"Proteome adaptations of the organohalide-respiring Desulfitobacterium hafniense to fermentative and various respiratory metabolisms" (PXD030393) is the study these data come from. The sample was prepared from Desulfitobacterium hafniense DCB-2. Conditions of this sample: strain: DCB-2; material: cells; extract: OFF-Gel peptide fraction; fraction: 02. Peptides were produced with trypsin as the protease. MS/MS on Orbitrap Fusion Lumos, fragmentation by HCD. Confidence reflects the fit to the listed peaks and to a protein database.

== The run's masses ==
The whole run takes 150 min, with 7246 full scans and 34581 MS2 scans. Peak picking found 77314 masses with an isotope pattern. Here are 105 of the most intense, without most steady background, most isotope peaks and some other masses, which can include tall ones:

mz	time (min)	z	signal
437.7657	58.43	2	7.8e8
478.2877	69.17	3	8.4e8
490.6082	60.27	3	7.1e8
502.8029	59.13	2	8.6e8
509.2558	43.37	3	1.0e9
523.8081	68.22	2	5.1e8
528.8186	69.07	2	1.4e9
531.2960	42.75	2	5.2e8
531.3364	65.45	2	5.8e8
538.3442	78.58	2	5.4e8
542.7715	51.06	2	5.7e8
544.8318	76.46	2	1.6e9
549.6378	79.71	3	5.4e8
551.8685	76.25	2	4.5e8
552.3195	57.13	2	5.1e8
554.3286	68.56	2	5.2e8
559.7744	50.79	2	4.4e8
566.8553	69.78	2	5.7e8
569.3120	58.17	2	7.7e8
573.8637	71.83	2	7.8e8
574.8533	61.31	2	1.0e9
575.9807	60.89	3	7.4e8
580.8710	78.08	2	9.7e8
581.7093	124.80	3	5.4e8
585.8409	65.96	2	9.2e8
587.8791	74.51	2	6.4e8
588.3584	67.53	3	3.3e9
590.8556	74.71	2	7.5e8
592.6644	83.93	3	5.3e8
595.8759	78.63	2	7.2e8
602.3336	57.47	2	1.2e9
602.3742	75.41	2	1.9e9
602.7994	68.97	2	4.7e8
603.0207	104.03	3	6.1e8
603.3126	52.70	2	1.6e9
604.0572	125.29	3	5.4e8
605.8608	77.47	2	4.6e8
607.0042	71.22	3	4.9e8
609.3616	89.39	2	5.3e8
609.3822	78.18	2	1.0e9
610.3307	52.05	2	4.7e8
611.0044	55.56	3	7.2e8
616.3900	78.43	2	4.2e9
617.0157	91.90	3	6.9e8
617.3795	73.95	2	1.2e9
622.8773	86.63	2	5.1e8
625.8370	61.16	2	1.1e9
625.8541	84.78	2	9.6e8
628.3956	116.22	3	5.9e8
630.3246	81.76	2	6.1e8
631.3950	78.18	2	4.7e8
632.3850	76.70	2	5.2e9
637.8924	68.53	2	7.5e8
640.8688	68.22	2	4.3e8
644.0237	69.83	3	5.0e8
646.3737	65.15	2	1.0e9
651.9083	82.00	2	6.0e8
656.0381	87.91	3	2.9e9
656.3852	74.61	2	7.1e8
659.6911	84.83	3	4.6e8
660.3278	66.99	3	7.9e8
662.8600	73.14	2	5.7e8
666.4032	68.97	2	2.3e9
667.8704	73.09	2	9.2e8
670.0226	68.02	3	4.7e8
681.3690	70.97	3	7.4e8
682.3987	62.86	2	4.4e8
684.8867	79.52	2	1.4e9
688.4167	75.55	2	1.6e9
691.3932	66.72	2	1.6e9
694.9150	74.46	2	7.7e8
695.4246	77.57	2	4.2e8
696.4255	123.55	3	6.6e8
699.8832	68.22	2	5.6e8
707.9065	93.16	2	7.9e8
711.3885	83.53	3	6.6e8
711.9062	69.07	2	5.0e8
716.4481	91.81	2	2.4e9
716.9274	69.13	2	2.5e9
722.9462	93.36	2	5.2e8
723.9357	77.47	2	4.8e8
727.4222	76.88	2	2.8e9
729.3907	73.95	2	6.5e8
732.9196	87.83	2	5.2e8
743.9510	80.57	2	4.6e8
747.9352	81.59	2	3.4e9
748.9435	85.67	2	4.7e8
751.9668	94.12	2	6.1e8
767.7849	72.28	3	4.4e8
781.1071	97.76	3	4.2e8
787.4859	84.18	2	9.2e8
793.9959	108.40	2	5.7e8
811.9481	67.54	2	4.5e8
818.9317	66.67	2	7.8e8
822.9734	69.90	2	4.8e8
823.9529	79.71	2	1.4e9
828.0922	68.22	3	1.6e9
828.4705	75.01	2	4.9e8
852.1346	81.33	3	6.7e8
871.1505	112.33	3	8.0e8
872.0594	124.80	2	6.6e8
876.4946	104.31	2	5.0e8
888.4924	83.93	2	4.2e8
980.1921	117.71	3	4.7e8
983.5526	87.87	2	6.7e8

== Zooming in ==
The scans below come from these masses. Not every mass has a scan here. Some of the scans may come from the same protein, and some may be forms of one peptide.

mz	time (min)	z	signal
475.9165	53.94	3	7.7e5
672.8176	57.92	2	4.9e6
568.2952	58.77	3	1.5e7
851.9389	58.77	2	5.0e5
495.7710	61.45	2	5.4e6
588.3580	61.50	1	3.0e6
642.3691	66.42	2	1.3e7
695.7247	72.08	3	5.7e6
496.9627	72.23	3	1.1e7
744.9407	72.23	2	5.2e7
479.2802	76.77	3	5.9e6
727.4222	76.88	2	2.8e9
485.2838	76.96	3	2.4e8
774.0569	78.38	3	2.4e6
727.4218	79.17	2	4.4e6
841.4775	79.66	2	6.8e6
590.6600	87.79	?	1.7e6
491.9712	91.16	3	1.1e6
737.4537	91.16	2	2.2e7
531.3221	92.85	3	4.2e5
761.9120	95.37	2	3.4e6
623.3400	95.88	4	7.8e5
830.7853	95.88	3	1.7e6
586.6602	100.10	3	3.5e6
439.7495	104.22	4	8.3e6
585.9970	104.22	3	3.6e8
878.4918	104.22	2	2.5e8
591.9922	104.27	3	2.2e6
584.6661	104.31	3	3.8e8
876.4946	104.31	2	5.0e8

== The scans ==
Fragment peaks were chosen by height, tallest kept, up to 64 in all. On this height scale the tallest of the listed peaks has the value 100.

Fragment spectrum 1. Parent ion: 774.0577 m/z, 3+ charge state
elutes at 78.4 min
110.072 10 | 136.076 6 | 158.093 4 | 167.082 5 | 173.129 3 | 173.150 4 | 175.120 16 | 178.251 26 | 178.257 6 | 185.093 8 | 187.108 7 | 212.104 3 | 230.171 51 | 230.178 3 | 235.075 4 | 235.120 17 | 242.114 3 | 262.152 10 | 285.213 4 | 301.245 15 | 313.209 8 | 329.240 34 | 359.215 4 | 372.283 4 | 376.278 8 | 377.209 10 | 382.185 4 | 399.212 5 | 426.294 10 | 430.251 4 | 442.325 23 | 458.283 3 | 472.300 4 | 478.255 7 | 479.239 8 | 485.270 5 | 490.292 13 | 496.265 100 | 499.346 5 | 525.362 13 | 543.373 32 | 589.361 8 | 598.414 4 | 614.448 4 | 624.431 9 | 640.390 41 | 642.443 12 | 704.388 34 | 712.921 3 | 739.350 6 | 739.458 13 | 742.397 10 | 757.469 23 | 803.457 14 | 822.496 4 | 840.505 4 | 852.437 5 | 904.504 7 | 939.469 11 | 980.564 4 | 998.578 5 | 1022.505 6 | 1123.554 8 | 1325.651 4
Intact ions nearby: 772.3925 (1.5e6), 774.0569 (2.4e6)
Marked peaks: 110.072 Imm-H, 158.093 y1-NH3, 175.120 y1, 230.171 cleaved tag, 262.152 y2, 377.209 b1, 382.185 y3-NH3, 399.212 y3, 426.294 b2-CH4SO, 478.255 y4-H2O, 479.239 y4-NH3, 490.292 b2, 496.265 y4, 525.362 b3-CH4SO, 589.361 b3, 640.390 b4-CH4SO, 704.388 b4, 739.350 y6, 739.458 b5-CH4SO, 803.457 b5, 840.505 b6-CH4SO, 852.437 y7, 904.504 b6, 939.469 y8, 998.578 b8-CH4SO, 1022.505 y9-CH4SO, 1123.554 y10-CH4SO
Candidates, best first:
1) (tmt)-M(ox)LVDVTTGATM(ox)SLQDPHSR (0.99)

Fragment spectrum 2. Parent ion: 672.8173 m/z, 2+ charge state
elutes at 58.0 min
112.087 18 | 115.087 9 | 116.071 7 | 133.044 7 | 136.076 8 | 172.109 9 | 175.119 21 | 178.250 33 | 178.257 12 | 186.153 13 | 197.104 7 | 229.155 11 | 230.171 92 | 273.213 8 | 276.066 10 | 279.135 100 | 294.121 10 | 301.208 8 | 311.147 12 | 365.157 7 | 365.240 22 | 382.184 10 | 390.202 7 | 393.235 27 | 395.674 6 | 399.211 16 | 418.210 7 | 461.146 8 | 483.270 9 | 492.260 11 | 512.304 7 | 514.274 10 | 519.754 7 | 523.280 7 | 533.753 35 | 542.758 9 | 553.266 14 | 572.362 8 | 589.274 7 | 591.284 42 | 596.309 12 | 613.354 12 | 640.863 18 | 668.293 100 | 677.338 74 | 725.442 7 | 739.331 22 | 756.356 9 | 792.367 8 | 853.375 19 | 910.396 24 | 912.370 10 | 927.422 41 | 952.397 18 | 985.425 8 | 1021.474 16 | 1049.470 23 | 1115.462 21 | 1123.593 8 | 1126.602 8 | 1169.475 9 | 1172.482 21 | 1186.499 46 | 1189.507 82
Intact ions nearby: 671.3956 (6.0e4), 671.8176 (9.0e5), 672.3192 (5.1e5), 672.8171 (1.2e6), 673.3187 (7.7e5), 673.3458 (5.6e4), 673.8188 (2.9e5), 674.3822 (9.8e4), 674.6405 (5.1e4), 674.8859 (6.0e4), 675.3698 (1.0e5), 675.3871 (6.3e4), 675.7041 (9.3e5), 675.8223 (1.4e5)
Marked peaks: 112.087 Imm-R-NH3, 133.044 Imm-C(cam), 136.076 Imm-Y, 230.171 cleaved tag, 276.066 internal C(cam)D, 279.135 y2, 365.240 a1, 393.235 b1, 399.211 internal ANGR, 418.210 y3-NH3, 461.146 internal C(cam)DAN, 492.260 y4, 533.753 b7++, 553.266 b2, 589.274 y5-NH3, 668.293 b3, 677.338 y6, 739.331 b4, 792.367 y7, 853.375 b5, 910.396 b6, 952.397 y8, 1049.470 b7-NH3
Candidates, best first:
1) (tmt)-YC(cam)DANGRPY (0.99)

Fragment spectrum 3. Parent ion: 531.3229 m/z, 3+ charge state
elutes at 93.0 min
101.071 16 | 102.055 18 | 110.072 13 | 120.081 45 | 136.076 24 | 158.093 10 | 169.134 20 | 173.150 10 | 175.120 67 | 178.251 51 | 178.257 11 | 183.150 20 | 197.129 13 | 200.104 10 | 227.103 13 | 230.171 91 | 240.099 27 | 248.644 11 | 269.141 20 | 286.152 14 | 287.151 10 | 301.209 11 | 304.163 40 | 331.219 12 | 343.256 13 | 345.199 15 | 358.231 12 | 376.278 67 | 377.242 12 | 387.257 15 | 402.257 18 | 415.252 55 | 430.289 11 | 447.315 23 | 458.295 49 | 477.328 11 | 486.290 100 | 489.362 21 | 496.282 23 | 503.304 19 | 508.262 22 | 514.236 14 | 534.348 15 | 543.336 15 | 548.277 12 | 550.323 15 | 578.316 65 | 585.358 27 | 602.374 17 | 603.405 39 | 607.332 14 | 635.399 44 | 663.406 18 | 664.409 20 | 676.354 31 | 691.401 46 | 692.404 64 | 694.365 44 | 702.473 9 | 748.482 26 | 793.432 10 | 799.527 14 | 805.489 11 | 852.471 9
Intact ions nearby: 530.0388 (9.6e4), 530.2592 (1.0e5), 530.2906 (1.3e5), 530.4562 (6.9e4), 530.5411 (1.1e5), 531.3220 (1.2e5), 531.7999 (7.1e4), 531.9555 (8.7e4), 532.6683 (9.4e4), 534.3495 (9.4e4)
Marked peaks: 136.076 Imm-Y, 230.171 cleaved tag, 345.199 b1, 376.278 y1, 489.362 y2, 508.262 b2, 603.405 y3, 607.332 b3, 676.354 b4-H2O, 694.365 b4, 702.473 y4, 793.432 b5, 799.527 y5
Candidates, best first:
1) (tmt)-DYVSVPVNLK(tmt) (0.99)

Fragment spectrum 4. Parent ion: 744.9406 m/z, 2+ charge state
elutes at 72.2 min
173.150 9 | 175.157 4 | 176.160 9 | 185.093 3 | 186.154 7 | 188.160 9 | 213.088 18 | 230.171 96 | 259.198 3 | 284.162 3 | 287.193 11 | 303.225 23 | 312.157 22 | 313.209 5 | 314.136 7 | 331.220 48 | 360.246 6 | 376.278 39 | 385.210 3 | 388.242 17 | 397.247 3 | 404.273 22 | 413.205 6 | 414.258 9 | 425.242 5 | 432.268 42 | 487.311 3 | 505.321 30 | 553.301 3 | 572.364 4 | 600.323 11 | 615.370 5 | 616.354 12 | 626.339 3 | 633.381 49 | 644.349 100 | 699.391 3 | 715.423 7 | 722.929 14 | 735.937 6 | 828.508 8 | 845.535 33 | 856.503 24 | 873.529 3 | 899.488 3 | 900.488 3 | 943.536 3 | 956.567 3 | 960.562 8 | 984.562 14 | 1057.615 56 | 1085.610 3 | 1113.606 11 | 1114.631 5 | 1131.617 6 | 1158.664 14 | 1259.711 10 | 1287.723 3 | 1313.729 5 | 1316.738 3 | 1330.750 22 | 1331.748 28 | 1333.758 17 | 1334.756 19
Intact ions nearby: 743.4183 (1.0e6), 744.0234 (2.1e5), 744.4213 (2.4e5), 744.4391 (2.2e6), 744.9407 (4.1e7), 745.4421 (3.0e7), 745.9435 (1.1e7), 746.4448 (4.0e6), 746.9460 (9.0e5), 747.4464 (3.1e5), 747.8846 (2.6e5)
Marked peaks: 185.093 internal PD-CO, 213.088 internal PD, 230.171 cleaved tag, 303.225 a1, 312.157 internal PDV, 314.136 internal TPD, 331.220 b1, 376.278 y1, 404.273 a2, 413.205 internal TPDV, 414.258 b2-H2O, 425.242 internal PDVI, 432.268 b2, 487.311 y2-H2O, 505.321 y2, 553.301 internal PDVIQ, 615.370 y3-H2O, 616.354 y3-NH3, 626.339 b4-H2O, 633.381 y3, 644.349 b4, 735.937 p-H2O++, 828.508 y5-NH3, 845.535 y5, 856.503 b6, 943.536 y6-NH3, 956.567 a7, 960.562 y6, 984.562 b7, 1057.615 y7, 1085.610 a8, 1113.606 b8, 1158.664 y8
Candidates, best first:
1) (tmt)-TTPDVIQEK(tmt) (0.99)

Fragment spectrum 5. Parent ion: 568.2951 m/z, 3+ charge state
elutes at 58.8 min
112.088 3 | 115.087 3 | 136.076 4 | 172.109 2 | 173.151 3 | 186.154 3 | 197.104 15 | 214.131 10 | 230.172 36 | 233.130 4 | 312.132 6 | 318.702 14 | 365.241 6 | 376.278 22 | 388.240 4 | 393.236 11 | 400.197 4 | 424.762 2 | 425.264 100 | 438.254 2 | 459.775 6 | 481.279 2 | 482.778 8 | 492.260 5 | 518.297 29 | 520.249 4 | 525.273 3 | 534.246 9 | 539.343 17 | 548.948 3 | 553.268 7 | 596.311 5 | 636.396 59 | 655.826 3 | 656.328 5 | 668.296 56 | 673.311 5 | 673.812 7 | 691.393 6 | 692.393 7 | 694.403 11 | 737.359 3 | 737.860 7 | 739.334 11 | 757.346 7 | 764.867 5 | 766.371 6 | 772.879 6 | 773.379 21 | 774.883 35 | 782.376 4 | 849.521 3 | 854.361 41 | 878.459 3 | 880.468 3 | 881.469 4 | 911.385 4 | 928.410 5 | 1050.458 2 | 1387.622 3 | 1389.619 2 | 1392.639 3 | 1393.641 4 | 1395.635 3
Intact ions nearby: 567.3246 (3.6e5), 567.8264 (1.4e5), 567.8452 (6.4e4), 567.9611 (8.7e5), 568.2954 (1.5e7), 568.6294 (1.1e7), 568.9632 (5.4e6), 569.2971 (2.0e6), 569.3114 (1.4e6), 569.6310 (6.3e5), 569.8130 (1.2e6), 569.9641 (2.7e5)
Compared with scan 2, this peptide measures about 358.24 Da heavier. Shared peaks include scan 2's b1, b2, b3 and b4.
Marked peaks: 112.088 Imm-R-NH3, 136.076 Imm-Y, 214.131 internal GR, 230.172 cleaved tag, 318.702 y3++, 365.241 a1, 376.278 y1, 388.240 y4-NH3++, 393.236 b1, 400.197 internal AN(deam)GR, 425.264 y5++, 482.778 y6++, 518.297 y7++, 525.273 a2, 534.246 b7++, 539.343 y2, 553.268 b2, 636.396 y3, 655.826 y9++, 656.328 y9++ 13C, 668.296 b3, 739.334 b4, 849.521 y5, 854.361 b5, 911.385 b6, 1050.458 b7-NH3
Candidates, best first:
1) (tmt)-YC(cam)DAN(deam)GRPYK(tmt) (0.99)

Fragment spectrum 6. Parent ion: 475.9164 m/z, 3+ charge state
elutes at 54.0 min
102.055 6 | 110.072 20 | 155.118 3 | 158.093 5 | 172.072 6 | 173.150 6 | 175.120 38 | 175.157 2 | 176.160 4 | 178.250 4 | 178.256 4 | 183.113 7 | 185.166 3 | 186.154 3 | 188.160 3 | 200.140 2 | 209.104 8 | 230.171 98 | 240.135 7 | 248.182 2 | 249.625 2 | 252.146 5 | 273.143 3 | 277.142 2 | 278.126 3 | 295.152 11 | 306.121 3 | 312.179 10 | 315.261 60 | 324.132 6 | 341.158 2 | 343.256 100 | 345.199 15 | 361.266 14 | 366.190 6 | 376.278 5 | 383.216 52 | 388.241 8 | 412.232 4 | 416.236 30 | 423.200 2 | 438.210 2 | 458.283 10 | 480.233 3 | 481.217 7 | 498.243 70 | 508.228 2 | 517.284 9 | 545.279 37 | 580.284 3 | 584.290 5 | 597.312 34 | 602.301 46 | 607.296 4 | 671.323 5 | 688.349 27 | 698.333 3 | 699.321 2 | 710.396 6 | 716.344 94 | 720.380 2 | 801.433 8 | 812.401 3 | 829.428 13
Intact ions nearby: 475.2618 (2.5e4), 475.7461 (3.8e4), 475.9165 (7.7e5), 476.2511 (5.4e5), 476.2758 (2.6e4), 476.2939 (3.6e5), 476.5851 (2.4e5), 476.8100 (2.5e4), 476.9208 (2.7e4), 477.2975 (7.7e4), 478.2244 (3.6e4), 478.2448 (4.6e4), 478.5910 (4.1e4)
Marked peaks: 102.055 Imm-E, 110.072 Imm-H, 158.093 y1-NH3, 172.072 internal GN, 175.120 y1, 209.104 internal AH, 230.171 cleaved tag, 249.625 y4++, 295.152 y2-NH3, 312.179 y2, 324.132 internal DAH, 345.199 b1, 366.190 y3-NH3, 383.216 y3, 388.241 a2, 416.236 b2, 423.200 internal VDAH, 480.233 y4-H2O, 481.217 y4-NH3, 498.243 y4, 517.284 a3, 545.279 b3, 580.284 y5-NH3, 584.290 b4-H2O, 597.312 y5, 602.301 b4, 688.349 a5, 698.333 b5-H2O, 699.321 b5-NH3, 710.396 y6, 716.344 b5, 801.433 a6, 812.401 b6-NH3, 829.428 b6
Candidates, best first:
1) (tmt)-DAEGNLVDAHR (0.99)

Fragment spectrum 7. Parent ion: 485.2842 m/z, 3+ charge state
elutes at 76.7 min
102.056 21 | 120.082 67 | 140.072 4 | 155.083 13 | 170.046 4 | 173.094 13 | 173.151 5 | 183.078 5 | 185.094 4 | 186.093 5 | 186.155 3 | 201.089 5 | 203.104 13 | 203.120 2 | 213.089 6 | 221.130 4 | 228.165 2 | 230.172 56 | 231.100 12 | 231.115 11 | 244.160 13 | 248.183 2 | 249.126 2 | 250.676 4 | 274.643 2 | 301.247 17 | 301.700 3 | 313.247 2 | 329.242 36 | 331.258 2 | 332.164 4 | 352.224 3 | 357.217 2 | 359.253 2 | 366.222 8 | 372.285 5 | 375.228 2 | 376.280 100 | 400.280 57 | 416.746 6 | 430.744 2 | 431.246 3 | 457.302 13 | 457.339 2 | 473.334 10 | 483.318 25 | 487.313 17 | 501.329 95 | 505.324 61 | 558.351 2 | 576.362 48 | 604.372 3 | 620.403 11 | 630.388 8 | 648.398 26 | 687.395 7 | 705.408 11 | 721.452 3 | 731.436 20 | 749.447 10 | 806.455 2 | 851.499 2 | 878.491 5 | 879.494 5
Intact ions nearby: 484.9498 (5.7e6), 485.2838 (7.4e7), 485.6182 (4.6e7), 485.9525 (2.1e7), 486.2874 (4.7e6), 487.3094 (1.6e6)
Marked peaks: 102.056 Imm-E, 120.082 Imm-F, 155.083 internal AT-H2O, 173.094 internal AT, 183.078 internal EA-H2O, 201.089 internal EA, 203.104 internal TE-CO, 213.089 internal TE-H2O, 221.130 internal TF-CO, 230.172 cleaved tag, 231.100 internal TE, 231.115 internal TF-H2O, 244.160 y2-H2O++, 249.126 internal TF, 301.247 a1, 329.242 b1, 359.253 y1-NH3, 372.285 a2, 376.280 y1, 400.280 b2, 473.334 a3, 483.318 b3-H2O, 487.313 y2-H2O, 501.329 b3, 505.324 y2, 558.351 y3-H2O, 576.362 y3, 620.403 a4, 630.388 b4-H2O, 648.398 b4, 687.395 y4-H2O, 705.408 y4, 721.452 a5, 731.436 b5-H2O, 749.447 b5, 806.455 y5, 878.491 b6, 879.494 b6 13C
Candidates, best first:
1) (tmt)-VATFTEAEK(tmt) (0.99)

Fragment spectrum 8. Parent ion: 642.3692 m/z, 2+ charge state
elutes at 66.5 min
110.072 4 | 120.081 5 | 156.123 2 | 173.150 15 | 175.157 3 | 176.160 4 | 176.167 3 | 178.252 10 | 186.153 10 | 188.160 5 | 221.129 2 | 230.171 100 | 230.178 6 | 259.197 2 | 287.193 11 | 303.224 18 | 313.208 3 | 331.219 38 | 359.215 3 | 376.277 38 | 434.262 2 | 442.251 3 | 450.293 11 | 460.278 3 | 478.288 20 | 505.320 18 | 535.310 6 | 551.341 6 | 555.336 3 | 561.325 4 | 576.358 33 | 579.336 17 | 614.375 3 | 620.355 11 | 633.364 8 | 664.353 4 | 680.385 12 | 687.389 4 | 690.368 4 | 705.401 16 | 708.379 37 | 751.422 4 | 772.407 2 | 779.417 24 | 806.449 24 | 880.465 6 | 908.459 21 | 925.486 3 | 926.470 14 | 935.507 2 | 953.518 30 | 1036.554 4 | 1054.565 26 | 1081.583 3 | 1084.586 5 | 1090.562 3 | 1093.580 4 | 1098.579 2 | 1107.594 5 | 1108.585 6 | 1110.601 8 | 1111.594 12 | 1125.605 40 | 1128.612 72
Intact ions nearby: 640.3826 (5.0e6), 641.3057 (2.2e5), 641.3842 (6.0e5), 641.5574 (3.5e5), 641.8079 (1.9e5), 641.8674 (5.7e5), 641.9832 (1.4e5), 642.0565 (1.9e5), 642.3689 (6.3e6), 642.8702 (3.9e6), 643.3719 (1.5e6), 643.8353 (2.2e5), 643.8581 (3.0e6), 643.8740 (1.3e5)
Against scan 7, the neutral mass is about 170.11 Da lighter. Recurring here: scan 7's y1, y2, y3, y4 and y5. Moved by the same mass: that scan's b3 to 331.219 (b1 here), b4 to 478.288 (b2 here), b5 to 579.336 (b3 here), b6 to 708.379 (b4 here).
Marked peaks: 120.081 Imm-F, 230.171 cleaved tag, 303.224 a1, 331.219 b1, 376.277 y1, 450.293 a2, 460.278 b2-H2O, 478.288 b2, 505.320 y2, 551.341 a3, 561.325 b3-H2O, 576.358 y3, 579.336 b3, 633.364 p-H2O++, 680.385 a4, 687.389 y4-H2O, 690.368 b4-H2O, 705.401 y4, 708.379 b4, 751.422 a5, 779.417 b5, 806.449 y5, 880.465 a6, 908.459 b6, 935.507 y6-H2O, 953.518 y6
Candidates, best first:
1) (tmt)-TFTEAEK(tmt) (0.99)

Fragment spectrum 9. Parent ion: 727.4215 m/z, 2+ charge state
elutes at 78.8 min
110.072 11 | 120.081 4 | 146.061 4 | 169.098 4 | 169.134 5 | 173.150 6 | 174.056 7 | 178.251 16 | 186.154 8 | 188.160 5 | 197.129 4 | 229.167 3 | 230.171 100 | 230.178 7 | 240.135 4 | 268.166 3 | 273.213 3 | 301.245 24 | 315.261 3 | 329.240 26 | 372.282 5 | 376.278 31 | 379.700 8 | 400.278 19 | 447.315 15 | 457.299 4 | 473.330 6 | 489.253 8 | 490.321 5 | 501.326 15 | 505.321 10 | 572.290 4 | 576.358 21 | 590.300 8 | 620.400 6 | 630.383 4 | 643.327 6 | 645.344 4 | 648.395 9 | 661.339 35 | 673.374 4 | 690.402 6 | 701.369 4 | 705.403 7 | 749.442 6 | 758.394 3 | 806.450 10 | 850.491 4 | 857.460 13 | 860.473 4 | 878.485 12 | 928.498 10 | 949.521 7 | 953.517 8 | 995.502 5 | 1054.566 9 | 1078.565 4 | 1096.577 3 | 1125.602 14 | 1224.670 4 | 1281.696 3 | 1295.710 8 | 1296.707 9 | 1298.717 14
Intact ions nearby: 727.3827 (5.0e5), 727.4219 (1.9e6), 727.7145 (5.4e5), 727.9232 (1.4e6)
The same neutral mass as scan 7, at another charge, but 2 min later. The peaks in common include scan 7's b4, b5, b6, y1, y2, y3, y4 and y5.
Marked peaks: 120.081 Imm-F, 230.171 cleaved tag, 301.245 a1, 329.240 b1, 372.282 a2, 376.278 y1, 400.278 b2, 473.330 a3, 501.326 b3, 505.321 y2, 576.358 y3, 620.400 a4, 630.383 b4-H2O, 648.395 b4, 705.403 y4, 749.442 b5, 806.450 y5, 850.491 a6, 860.473 b6-H2O, 878.485 b6, 949.521 b7, 953.517 y6, 1054.566 y7, 1078.565 b8, 1125.602 y8
Candidates, best first:
1) (tmt)-VATFTEAEK(tmt) (0.99)

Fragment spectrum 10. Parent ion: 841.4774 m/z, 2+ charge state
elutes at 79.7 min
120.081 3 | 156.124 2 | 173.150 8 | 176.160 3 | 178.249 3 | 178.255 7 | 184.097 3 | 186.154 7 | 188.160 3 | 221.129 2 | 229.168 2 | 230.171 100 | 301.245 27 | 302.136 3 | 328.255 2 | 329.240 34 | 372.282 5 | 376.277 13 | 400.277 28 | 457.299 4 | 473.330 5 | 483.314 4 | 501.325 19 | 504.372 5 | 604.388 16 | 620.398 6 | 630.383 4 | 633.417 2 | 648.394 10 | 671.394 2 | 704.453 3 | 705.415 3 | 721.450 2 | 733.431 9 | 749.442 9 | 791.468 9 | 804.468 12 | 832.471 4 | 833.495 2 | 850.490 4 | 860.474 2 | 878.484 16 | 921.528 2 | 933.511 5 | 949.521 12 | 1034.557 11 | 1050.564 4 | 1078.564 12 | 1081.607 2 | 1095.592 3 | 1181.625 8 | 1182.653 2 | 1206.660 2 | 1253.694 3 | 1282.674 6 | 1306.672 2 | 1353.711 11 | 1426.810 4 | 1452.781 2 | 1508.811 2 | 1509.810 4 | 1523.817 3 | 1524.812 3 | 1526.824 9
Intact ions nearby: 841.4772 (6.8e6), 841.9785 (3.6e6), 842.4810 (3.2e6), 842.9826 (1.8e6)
Compared with scan 7, this peptide measures about 228.11 Da heavier. Shared peaks include scan 7's b1, b2, b3, b4, b5, b6 and y1. Moved by the same mass: that scan's y2 to 733.431 (y3 here), y3 to 804.468 (y4 here), y4 to 933.511 (y5 here), y5 to 1034.557 (y6 here).
Marked peaks: 120.081 Imm-F, 230.171 cleaved tag, 301.245 a1, 302.136 internal TEA, 329.240 b1, 372.282 a2, 376.277 y1, 400.277 b2, 473.330 a3, 483.314 b3-H2O, 501.325 b3, 604.388 y2, 620.398 a4, 630.383 b4-H2O, 648.394 b4, 721.450 a5, 733.431 y3, 749.442 b5, 804.468 y4, 832.471 p-H2O++, 850.490 a6, 860.474 b6-H2O, 878.484 b6, 921.528 a7, 933.511 y5, 949.521 b7, 1034.557 y6, 1050.564 a8, 1078.564 b8, 1181.625 y7, 1282.674 y8, 1306.672 b9, 1353.711 y9
Candidates, best first:
1) (tmt)-VATFTEAEK(succ)K(tmt) (0.90)

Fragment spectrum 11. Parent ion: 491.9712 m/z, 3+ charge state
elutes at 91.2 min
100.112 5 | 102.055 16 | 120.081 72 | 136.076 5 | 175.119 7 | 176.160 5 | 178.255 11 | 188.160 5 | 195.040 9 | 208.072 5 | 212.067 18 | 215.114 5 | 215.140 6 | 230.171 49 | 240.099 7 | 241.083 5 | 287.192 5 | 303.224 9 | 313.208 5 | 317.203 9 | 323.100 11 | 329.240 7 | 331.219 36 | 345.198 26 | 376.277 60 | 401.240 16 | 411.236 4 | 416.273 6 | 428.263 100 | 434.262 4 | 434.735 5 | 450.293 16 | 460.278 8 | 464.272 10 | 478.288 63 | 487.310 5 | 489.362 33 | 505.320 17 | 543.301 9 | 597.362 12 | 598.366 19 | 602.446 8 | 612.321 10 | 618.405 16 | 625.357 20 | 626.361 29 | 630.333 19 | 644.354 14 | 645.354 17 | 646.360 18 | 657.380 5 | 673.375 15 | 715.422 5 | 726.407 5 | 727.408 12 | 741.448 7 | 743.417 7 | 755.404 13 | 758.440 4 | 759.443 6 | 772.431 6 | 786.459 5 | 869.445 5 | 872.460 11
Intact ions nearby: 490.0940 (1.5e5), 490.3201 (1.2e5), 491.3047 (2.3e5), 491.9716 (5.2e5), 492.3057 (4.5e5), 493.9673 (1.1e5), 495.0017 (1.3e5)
Marked peaks: 102.055 Imm-E, 230.171 cleaved tag, 317.203 b1, 376.277 y1, 489.362 y2, 543.301 b3, 602.446 y3, 612.321 b4-H2O, 630.333 b4, 715.422 a5, 743.417 b5, 872.460 b6
Candidates, best first:
1) (tmt)-SPESLEILK(tmt) (0.99)

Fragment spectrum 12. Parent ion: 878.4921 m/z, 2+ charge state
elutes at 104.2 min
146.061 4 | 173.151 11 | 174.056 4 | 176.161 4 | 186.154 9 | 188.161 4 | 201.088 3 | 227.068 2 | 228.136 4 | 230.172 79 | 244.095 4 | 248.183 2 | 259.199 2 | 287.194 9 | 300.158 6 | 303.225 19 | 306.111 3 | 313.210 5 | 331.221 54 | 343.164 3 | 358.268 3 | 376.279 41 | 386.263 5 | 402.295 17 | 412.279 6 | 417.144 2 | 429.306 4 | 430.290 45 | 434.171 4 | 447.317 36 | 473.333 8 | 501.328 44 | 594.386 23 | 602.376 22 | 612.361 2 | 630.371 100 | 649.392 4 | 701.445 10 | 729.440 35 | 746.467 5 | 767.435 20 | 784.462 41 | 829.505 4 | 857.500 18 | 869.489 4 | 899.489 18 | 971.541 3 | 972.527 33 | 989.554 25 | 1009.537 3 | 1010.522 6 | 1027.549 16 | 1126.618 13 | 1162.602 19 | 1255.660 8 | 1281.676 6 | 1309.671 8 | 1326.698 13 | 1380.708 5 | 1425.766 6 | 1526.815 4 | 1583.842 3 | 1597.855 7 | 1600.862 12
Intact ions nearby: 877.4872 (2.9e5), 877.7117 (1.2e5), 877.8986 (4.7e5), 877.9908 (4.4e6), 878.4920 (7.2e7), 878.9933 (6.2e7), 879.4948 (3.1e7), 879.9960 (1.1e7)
Marked peaks: 201.088 internal AE, 228.136 internal VQ, 230.172 cleaved tag, 244.095 internal QD, 300.158 internal VAE, 303.225 a1, 306.111 internal DW(kyn), 331.221 b1, 343.164 internal VQD, 358.268 y1-H2O, 376.279 y1, 402.295 a2, 412.279 b2-H2O, 429.306 y2-H2O, 430.290 b2, 434.171 internal QDW(kyn), 447.317 y2, 473.333 a3, 501.328 b3, 594.386 y3, 602.376 a4, 612.361 b4-H2O, 630.371 b4, 701.445 a5, 729.440 b5, 767.435 y4-NH3, 784.462 y4, 829.505 a6, 857.500 b6, 869.489 p-H2O++, 899.489 y5, 972.527 b7, 1009.537 y6-H2O, 1010.522 y6-NH3, 1027.549 y6, 1126.618 y7, 1162.602 b8, 1255.660 y8, 1281.676 a9, 1309.671 b9, 1326.698 y9, 1380.708 b10, 1425.766 y10
Candidates, best first:
1) (tmt)-TVAEVQDW(kyn)FAK(tmt) (0.90)

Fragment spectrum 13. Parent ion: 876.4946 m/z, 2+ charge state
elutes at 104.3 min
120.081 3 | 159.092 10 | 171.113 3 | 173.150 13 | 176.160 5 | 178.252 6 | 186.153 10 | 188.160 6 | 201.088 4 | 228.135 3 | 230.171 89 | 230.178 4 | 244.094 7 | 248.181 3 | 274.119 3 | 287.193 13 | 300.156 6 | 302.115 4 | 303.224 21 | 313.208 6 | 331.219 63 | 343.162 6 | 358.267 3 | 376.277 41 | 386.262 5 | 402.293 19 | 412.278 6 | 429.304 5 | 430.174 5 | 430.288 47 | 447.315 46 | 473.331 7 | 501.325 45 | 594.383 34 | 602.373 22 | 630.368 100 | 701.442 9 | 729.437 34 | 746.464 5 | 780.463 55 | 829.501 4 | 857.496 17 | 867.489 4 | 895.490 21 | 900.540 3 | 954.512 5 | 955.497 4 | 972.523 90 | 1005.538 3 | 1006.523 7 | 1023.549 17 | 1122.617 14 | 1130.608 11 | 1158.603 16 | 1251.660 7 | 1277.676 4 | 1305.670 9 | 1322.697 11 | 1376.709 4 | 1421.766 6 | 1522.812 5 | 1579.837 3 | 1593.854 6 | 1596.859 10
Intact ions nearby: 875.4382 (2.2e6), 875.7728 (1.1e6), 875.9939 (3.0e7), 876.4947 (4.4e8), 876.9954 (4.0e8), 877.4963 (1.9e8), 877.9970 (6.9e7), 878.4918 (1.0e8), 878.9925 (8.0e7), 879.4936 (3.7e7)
Relative to scan 12, the neutral mass is about 4.00 Da lighter. The peaks in common include that scan's b3, b4, b5, b6, b7, y1, y2 and y3. Shifted by that mass: scan 12's b8 to 1158.603, b9 to 1305.670, b10 to 1376.709, y4 to 780.463, y5 to 895.490.
Marked peaks: 120.081 Imm-F, 159.092 Imm-W, 171.113 internal VA, 201.088 internal AE, 228.135 internal VQ, 230.171 cleaved tag, 244.094 internal QD, 274.119 internal DW-CO, 300.156 internal VAE, 302.115 internal DW, 303.224 a1, 331.219 b1, 343.162 internal VQD, 358.267 y1-H2O, 376.277 y1, 402.293 a2, 412.278 b2-H2O, 429.304 y2-H2O, 430.174 internal QDW, 430.288 b2, 447.315 y2, 473.331 a3, 501.325 b3, 594.383 y3, 602.373 a4, 630.368 b4, 701.442 a5, 729.437 b5, 780.463 y4, 829.501 a6, 857.496 b6, 867.489 p-H2O++, 895.490 y5, 954.512 b7-H2O, 955.497 b7-NH3, 972.523 b7, 1005.538 y6-H2O, 1006.523 y6-NH3, 1023.549 y6, 1122.617 y7, 1130.608 a8, 1158.603 b8, 1251.660 y8, 1277.676 a9, 1305.670 b9, 1322.697 y9, 1376.709 b10, 1421.766 y10
Candidates, best first:
1) (tmt)-TVAEVQDWFAK(tmt) (0.99)

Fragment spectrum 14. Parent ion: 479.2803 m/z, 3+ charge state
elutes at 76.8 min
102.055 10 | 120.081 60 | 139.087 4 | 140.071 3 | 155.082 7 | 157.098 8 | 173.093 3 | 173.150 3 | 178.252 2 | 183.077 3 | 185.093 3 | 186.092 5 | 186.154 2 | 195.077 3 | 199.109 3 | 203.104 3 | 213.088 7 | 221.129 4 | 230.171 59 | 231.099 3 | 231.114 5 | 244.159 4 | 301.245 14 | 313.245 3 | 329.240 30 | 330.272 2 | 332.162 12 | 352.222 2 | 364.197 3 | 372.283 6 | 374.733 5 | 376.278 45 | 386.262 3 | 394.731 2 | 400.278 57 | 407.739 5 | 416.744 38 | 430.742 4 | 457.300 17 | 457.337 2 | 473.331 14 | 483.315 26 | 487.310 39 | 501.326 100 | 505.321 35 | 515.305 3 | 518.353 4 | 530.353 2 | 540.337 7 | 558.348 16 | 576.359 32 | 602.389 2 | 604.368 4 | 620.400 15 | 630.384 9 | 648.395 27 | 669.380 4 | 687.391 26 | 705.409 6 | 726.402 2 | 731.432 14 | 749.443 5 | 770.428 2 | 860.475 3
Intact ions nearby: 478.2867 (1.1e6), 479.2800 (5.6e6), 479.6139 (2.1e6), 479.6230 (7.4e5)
Compared with scan 9, the neutral mass is about 18.01 Da lighter. Shared peaks include that scan's b1, b2, b3, b4, b5, y1, y2 and y3. Moved by the same mass: that scan's b6 to 860.475, y4 to 687.391.
Marked peaks: 102.055 Imm-E, 120.081 Imm-F, 155.082 internal E(-h2o)A-CO, 173.093 internal AT, 183.077 internal E(-h2o)A, 185.093 internal TE(-h2o)-CO, 195.077 internal TE(-h2o)-H2O, 213.088 internal TE(-h2o), 230.171 cleaved tag, 244.159 y2-H2O++, 301.245 a1, 329.240 b1, 372.283 a2, 376.278 y1, 400.278 b2, 473.331 a3, 483.315 b3-H2O, 487.310 y2-H2O, 501.326 b3, 505.321 y2, 558.348 y3-H2O, 576.359 y3, 620.400 a4, 630.384 b4-H2O, 648.395 b4, 669.380 y4-H2O, 687.391 y4, 731.432 b5-H2O, 749.443 b5, 770.428 y5-H2O, 860.475 b6
Candidates, best first:
1) (tmt)-VATFTE(-h2o)AEK(tmt) (0.60)
2) (tmt)-VATFTEAE(-h2o)K(tmt) (0.25)
Too few site-determining ions to place the modification firmly.

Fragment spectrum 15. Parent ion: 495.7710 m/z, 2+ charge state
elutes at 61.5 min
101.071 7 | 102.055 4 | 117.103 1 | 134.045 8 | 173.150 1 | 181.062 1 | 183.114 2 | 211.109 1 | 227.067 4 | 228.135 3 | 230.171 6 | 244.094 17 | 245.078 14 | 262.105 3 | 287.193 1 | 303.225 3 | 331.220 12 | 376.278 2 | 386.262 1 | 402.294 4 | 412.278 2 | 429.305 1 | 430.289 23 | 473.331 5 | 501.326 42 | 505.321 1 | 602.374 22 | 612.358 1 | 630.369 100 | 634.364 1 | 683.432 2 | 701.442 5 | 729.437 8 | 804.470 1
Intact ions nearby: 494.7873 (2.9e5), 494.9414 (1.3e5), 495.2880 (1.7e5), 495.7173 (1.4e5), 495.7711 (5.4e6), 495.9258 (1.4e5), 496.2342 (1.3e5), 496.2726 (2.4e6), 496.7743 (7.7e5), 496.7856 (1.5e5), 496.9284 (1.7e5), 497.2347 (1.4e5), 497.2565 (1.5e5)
Against scan 13, this peptide measures about 761.45 Da lighter. The peaks in common include scan 13's b1, b2, b3, b4 and b5. Moved by the same mass: that scan's y5 to 134.045 (y1 here), y6 to 262.105 (y2 here).
Marked peaks: 101.071 Imm-Q, 102.055 Imm-E, 134.045 y1, 228.135 internal VQ, 230.171 cleaved tag, 244.094 y2-H2O, 245.078 y2-NH3, 262.105 y2, 303.225 a1, 331.220 b1, 402.294 a2, 412.278 b2-H2O, 430.289 b2, 473.331 a3, 501.326 b3, 602.374 a4, 612.358 b4-H2O, 630.369 b4, 701.442 a5, 729.437 b5
Candidates, best first:
1) (tmt)-TVAEVQD (0.99)

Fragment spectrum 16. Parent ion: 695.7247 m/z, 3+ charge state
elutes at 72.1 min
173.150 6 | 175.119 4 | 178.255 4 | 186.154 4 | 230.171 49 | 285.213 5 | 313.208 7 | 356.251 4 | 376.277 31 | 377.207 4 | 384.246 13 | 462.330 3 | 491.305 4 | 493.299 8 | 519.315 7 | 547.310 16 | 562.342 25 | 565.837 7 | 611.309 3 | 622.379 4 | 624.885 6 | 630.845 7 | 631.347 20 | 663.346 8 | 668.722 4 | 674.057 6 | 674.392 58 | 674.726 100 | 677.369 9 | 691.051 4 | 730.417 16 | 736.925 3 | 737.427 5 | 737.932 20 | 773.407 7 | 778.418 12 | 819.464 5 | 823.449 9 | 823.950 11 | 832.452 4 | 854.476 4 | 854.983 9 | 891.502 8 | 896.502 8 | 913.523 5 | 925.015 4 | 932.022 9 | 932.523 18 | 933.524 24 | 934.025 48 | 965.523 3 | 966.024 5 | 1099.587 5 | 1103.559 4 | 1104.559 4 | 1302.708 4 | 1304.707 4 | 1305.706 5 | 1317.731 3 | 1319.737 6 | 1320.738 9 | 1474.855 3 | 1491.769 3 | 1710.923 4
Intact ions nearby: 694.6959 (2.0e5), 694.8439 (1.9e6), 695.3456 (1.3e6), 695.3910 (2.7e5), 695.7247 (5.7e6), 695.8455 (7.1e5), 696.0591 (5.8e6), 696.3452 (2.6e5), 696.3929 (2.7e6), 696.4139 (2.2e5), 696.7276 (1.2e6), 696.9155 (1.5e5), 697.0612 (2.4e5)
Marked peaks: 230.171 cleaved tag, 376.277 y1, 377.207 b1, 384.246 b2-CH4SO, 491.305 y2, 547.310 b3-CH4SO, 562.342 y3, 611.309 b3, 624.885 y7++, 674.392 p-CH4SO+++, 674.726 p-CH4SO+++ 13C, 677.369 y4, 737.932 y9++, 773.407 b5-CH4SO, 778.418 y5, 819.464 y10++, 854.983 y11++, 891.502 y6, 1474.855 y9
Candidates, best first:
1) (tmt)-M(ox)AYPEK(tmt)LTDADK(tmt) (0.99)

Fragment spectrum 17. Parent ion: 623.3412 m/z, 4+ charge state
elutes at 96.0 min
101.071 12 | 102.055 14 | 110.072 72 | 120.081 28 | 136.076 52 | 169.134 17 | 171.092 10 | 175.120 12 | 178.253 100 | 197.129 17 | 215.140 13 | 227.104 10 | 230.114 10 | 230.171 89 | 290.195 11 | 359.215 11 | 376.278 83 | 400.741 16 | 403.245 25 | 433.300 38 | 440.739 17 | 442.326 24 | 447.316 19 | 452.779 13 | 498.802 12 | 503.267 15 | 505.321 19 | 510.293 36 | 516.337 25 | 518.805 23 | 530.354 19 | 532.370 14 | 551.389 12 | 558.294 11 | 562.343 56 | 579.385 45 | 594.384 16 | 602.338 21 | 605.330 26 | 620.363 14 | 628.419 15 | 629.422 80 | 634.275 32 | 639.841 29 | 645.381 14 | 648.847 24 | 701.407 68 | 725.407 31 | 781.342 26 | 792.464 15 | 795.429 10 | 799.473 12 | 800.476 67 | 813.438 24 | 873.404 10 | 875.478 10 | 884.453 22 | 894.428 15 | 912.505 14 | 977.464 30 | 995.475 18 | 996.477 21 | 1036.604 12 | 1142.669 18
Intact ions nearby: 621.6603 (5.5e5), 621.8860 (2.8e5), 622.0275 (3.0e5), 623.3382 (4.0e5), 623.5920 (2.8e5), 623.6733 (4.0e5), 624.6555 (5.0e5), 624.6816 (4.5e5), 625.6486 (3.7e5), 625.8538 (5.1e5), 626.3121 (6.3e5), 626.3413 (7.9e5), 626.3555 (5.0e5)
Marked peaks: 101.071 Imm-Q, 102.055 Imm-E, 110.072 Imm-H, 136.076 Imm-Y, 230.171 cleaved tag, 290.195 b3++, 376.278 y1, 403.245 b5++, 442.326 b2, 452.779 b6++, 505.321 y2, 510.293 b7++, 551.389 a3, 562.343 y3, 579.385 b3, 605.330 b8++, 639.841 b9-H2O++, 648.847 b9++, 725.407 y4
Candidates, best first:
1) (tmt)-VIHPEVDW(kyn)SVQLEYGEK(tmt) (0.90)

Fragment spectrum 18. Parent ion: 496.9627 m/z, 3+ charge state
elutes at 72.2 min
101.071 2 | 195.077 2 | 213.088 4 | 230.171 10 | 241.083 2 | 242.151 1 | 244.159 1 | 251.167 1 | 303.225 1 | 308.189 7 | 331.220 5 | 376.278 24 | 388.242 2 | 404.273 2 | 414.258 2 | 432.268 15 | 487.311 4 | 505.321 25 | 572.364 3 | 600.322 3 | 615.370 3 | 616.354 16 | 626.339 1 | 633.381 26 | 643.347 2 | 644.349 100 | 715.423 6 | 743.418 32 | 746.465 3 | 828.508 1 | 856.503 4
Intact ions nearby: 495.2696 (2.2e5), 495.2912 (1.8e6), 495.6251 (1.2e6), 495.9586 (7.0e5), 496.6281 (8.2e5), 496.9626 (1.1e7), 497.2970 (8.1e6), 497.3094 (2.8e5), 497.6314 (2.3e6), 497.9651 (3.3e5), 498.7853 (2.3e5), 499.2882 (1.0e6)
Same neutral mass as scan 4, in a different charge state and at about the same time. Shared peaks include scan 4's b1, b2, b4, b6, y1, y2 and y3.
Marked peaks: 101.071 Imm-Q, 213.088 internal PD, 230.171 cleaved tag, 242.151 internal IQ, 244.159 y2-H2O++, 303.225 a1, 308.189 y3-H2O++, 331.220 b1, 376.278 y1, 404.273 a2, 414.258 b2-H2O, 432.268 b2, 487.311 y2-H2O, 505.321 y2, 615.370 y3-H2O, 616.354 y3-NH3, 626.339 b4-H2O, 633.381 y3, 644.349 b4, 715.423 a5, 743.418 b5, 746.465 y4, 828.508 y5-NH3, 856.503 b6
Candidates, best first:
1) (tmt)-TTPDVIQEK(tmt) (0.99)

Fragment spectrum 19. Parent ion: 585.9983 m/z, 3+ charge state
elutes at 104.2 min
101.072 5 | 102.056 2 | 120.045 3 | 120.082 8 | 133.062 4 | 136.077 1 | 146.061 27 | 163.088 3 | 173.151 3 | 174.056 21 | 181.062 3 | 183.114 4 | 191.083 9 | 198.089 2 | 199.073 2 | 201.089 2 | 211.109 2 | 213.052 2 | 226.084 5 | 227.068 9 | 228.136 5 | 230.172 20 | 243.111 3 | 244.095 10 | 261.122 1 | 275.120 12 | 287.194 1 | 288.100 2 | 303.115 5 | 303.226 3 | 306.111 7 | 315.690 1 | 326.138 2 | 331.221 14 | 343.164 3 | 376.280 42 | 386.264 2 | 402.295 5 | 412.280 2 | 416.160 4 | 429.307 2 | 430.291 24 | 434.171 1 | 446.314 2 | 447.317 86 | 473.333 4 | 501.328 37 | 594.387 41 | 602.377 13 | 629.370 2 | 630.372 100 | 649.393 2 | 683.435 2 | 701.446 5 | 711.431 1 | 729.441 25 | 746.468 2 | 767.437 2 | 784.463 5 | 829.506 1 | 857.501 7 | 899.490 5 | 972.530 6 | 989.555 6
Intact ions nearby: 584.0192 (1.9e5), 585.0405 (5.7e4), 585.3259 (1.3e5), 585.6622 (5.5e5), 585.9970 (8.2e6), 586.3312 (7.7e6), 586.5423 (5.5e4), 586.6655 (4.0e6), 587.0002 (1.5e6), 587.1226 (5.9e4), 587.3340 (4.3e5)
The same neutral mass as scan 12, in a different charge state and at about the same time. Shared peaks include that scan's b5, b6, b7, y1, y2, y3, y4 and y5.
Marked peaks: 101.072 Imm-Q, 102.056 Imm-E, 120.082 Imm-F, 201.089 internal AE, 228.136 internal VQ, 230.172 cleaved tag, 244.095 internal QD, 303.226 a1, 306.111 internal DW(kyn), 331.221 b1, 343.164 internal VQD, 376.280 y1, 402.295 a2, 412.280 b2-H2O, 429.307 y2-H2O, 430.291 b2, 434.171 internal QDW(kyn), 447.317 y2, 473.333 a3, 501.328 b3, 594.387 y3, 602.377 a4, 630.372 b4, 701.446 a5, 711.431 b5-H2O, 729.441 b5, 767.437 y4-NH3, 784.463 y4, 829.506 a6, 857.501 b6, 899.490 y5, 972.530 b7
Candidates, best first:
1) (tmt)-TVAEVQDW(kyn)FAK(tmt) (0.90)

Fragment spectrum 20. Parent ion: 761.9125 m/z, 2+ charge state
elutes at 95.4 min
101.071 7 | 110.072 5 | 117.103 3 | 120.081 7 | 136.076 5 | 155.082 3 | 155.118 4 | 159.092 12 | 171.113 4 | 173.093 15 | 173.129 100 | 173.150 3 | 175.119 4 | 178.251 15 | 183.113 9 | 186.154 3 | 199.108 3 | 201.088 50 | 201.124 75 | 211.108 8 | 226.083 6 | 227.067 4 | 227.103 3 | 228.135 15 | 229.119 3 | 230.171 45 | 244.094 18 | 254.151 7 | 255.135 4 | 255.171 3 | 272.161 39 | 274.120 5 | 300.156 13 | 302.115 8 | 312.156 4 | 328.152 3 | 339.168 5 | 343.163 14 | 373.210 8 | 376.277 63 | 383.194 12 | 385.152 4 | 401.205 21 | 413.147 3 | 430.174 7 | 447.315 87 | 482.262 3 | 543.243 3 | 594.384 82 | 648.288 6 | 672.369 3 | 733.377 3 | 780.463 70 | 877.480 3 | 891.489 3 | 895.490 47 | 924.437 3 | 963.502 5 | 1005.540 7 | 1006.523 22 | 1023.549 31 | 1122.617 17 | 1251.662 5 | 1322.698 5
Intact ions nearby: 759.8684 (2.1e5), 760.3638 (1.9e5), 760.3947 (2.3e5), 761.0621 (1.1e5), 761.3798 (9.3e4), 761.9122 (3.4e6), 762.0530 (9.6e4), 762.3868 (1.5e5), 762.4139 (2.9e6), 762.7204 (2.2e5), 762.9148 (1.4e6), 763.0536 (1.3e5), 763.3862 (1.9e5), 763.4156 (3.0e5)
Relative to scan 13, the neutral mass is about 229.16 Da lighter. Shared peaks include scan 13's y2, y3, y4, y5, y6, y7, y8 and y9. Shifted by that mass: scan 13's b2 to 201.124, b3 to 272.161, b4 to 401.205.
Marked peaks: 101.071 Imm-Q, 120.081 Imm-F, 159.092 Imm-W, 171.113 internal VA, 173.093 internal AE-CO, 173.129 a2, 183.113 b2-H2O, 201.088 internal AE, 201.124 b2, 211.108 internal EV-H2O, 228.135 internal VQ, 229.119 internal EV, 230.171 cleaved tag, 244.094 internal QD, 254.151 b3-H2O, 272.161 b3, 274.120 internal DW-CO, 300.156 internal VAE, 302.115 internal DW, 343.163 internal VQD, 373.210 a4, 376.277 y1, 383.194 b4-H2O, 401.205 b4, 430.174 internal QDW, 447.315 y2, 482.262 b5-H2O, 594.384 y3, 780.463 y4, 877.480 y5-H2O, 895.490 y5, 1005.540 y6-H2O, 1006.523 y6-NH3, 1023.549 y6, 1122.617 y7, 1251.662 y8, 1322.698 y9
Candidates, best first:
1) TVAEVQDWFAK(tmt) (0.99)

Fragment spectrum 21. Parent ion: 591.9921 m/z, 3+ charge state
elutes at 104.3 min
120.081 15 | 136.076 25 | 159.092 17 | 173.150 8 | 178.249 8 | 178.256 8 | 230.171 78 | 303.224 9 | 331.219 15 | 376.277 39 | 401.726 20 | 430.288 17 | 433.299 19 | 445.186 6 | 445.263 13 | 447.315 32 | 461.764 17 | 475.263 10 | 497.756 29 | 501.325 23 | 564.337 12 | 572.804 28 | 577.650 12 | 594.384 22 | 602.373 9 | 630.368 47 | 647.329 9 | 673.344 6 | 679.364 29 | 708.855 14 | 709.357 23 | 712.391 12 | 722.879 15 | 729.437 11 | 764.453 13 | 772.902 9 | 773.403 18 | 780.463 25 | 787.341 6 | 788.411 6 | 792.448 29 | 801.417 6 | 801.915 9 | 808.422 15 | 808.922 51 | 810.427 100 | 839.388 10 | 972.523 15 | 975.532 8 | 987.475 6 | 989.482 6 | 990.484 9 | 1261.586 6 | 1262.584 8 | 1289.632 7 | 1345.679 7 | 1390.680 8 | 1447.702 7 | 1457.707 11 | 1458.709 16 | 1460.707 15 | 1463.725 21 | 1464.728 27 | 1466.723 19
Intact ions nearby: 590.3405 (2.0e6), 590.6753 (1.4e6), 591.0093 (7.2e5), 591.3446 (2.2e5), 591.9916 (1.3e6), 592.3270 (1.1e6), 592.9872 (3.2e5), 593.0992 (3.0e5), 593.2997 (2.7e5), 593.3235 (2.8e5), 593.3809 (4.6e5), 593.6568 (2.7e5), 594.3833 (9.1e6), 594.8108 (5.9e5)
Relative to scan 13, this peptide measures about 21.98 Da heavier. The peaks in common include scan 13's b2, b3, b4, b5, y1, y2, y3 and y4.
Marked peaks: 120.081 Imm-F, 159.092 Imm-W, 230.171 cleaved tag, 303.224 a1, 331.219 b1, 376.277 y1, 430.288 b2, 447.315 y2, 501.325 b3, 572.804 y7++, 594.384 y3, 602.373 a4, 630.368 b4, 729.437 b5, 780.463 y4
Candidates, best first:
1) (tmt)-TVAEVQDWFAK(tmt) with a sodium ion in place of a proton (+21.982 Da) (unlocalised) (0.90)

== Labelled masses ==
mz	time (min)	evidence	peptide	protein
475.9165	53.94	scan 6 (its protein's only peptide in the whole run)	(tmt)-DAEGNLVDAHR	Collagen triple helix repeat protein (B8FX64) (rests on one peptide)
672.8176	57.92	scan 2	(tmt)-YC(cam)DANGRPY	Peptidoglycan-binding LysM (B8FSR2)
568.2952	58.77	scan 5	(tmt)-YC(cam)DAN(deam)GRPYK(tmt)	Peptidoglycan-binding LysM (B8FSR2)
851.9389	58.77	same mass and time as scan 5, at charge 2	(tmt)-YC(cam)DAN(deam)GRPYK(tmt)	Peptidoglycan-binding LysM (B8FSR2)
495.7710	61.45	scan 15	(tmt)-TVAEVQD	Peptidoglycan-binding LysM (B8FSR2)
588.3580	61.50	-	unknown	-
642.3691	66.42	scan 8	(tmt)-TFTEAEK(tmt)	Peptidoglycan-binding LysM (B8FSR2)
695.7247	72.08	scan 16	(tmt)-M(ox)AYPEK(tmt)LTDADK(tmt)	Peptidoglycan-binding LysM (B8FSR2)
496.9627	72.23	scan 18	(tmt)-TTPDVIQEK(tmt)	4Fe-4S ferredoxin iron-sulfur binding domain protein (B8FTM0)
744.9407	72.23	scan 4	(tmt)-TTPDVIQEK(tmt)	4Fe-4S ferredoxin iron-sulfur binding domain protein (B8FTM0)
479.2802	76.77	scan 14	(tmt)-VATFTE(-h2o)AEK(tmt) (site uncertain)	Peptidoglycan-binding LysM (B8FSR2)
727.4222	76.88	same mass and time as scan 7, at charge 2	(tmt)-VATFTEAEK(tmt)	Peptidoglycan-binding LysM (B8FSR2)
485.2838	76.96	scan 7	(tmt)-VATFTEAEK(tmt)	Peptidoglycan-binding LysM (B8FSR2)
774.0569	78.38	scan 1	(tmt)-M(ox)LVDVTTGATM(ox)SLQDPHSR	Peptidoglycan-binding LysM (B8FSR2)
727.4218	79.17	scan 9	(tmt)-VATFTEAEK(tmt)	Peptidoglycan-binding LysM (B8FSR2)
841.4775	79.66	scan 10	(tmt)-VATFTEAEK(succ)K(tmt)	Peptidoglycan-binding LysM (B8FSR2)
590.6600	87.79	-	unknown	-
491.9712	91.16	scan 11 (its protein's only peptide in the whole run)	(tmt)-SPESLEILK(tmt)	fmt (rests on one peptide)
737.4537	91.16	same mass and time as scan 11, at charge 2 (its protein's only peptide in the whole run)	(tmt)-SPESLEILK(tmt)	fmt (rests on one peptide)
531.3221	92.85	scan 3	(tmt)-DYVSVPVNLK(tmt)	4Fe-4S ferredoxin iron-sulfur binding domain protein (B8FTM0)
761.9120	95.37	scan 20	TVAEVQDWFAK(tmt)	Peptidoglycan-binding LysM (B8FSR2)
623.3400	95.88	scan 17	(tmt)-VIHPEVDW(kyn)SVQLEYGEK(tmt)	4Fe-4S ferredoxin iron-sulfur binding domain protein (B8FTM0)
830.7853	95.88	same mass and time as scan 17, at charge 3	(tmt)-VIHPEVDW(kyn)SVQLEYGEK(tmt)	4Fe-4S ferredoxin iron-sulfur binding domain protein (B8FTM0)
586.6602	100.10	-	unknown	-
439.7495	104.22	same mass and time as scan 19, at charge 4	(tmt)-TVAEVQDW(kyn)FAK(tmt)	Peptidoglycan-binding LysM (B8FSR2)
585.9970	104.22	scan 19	(tmt)-TVAEVQDW(kyn)FAK(tmt)	Peptidoglycan-binding LysM (B8FSR2)
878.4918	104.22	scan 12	(tmt)-TVAEVQDW(kyn)FAK(tmt)	Peptidoglycan-binding LysM (B8FSR2)
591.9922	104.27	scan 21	(tmt)-TVAEVQDWFAK(tmt) and a sodium ion in place of a proton (+21.982 Da), position not fixed by the fragments	Peptidoglycan-binding LysM (B8FSR2)
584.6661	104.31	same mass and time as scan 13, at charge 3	(tmt)-TVAEVQDWFAK(tmt)	Peptidoglycan-binding LysM (B8FSR2)
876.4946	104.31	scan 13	(tmt)-TVAEVQDWFAK(tmt)	Peptidoglycan-binding LysM (B8FSR2)

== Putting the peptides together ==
- Scans 1, 2, 5, 7, 8, 9, 10, 12, 13, 14, 15, 16, 19, 20 and 21: 9 peptides of Peptidoglycan-binding LysM (Dhaf_2242, B8FSR2). These scans cover residues 255-287 and 290-318 of its 334 residues.
- Scans 3, 4, 17 and 18: 3 peptides of 4Fe-4S ferredoxin iron-sulfur binding domain protein (Dhaf_4103, B8FTM0). These scans cover residues 122-131, 244-252 and 337-353 of its 367 residues.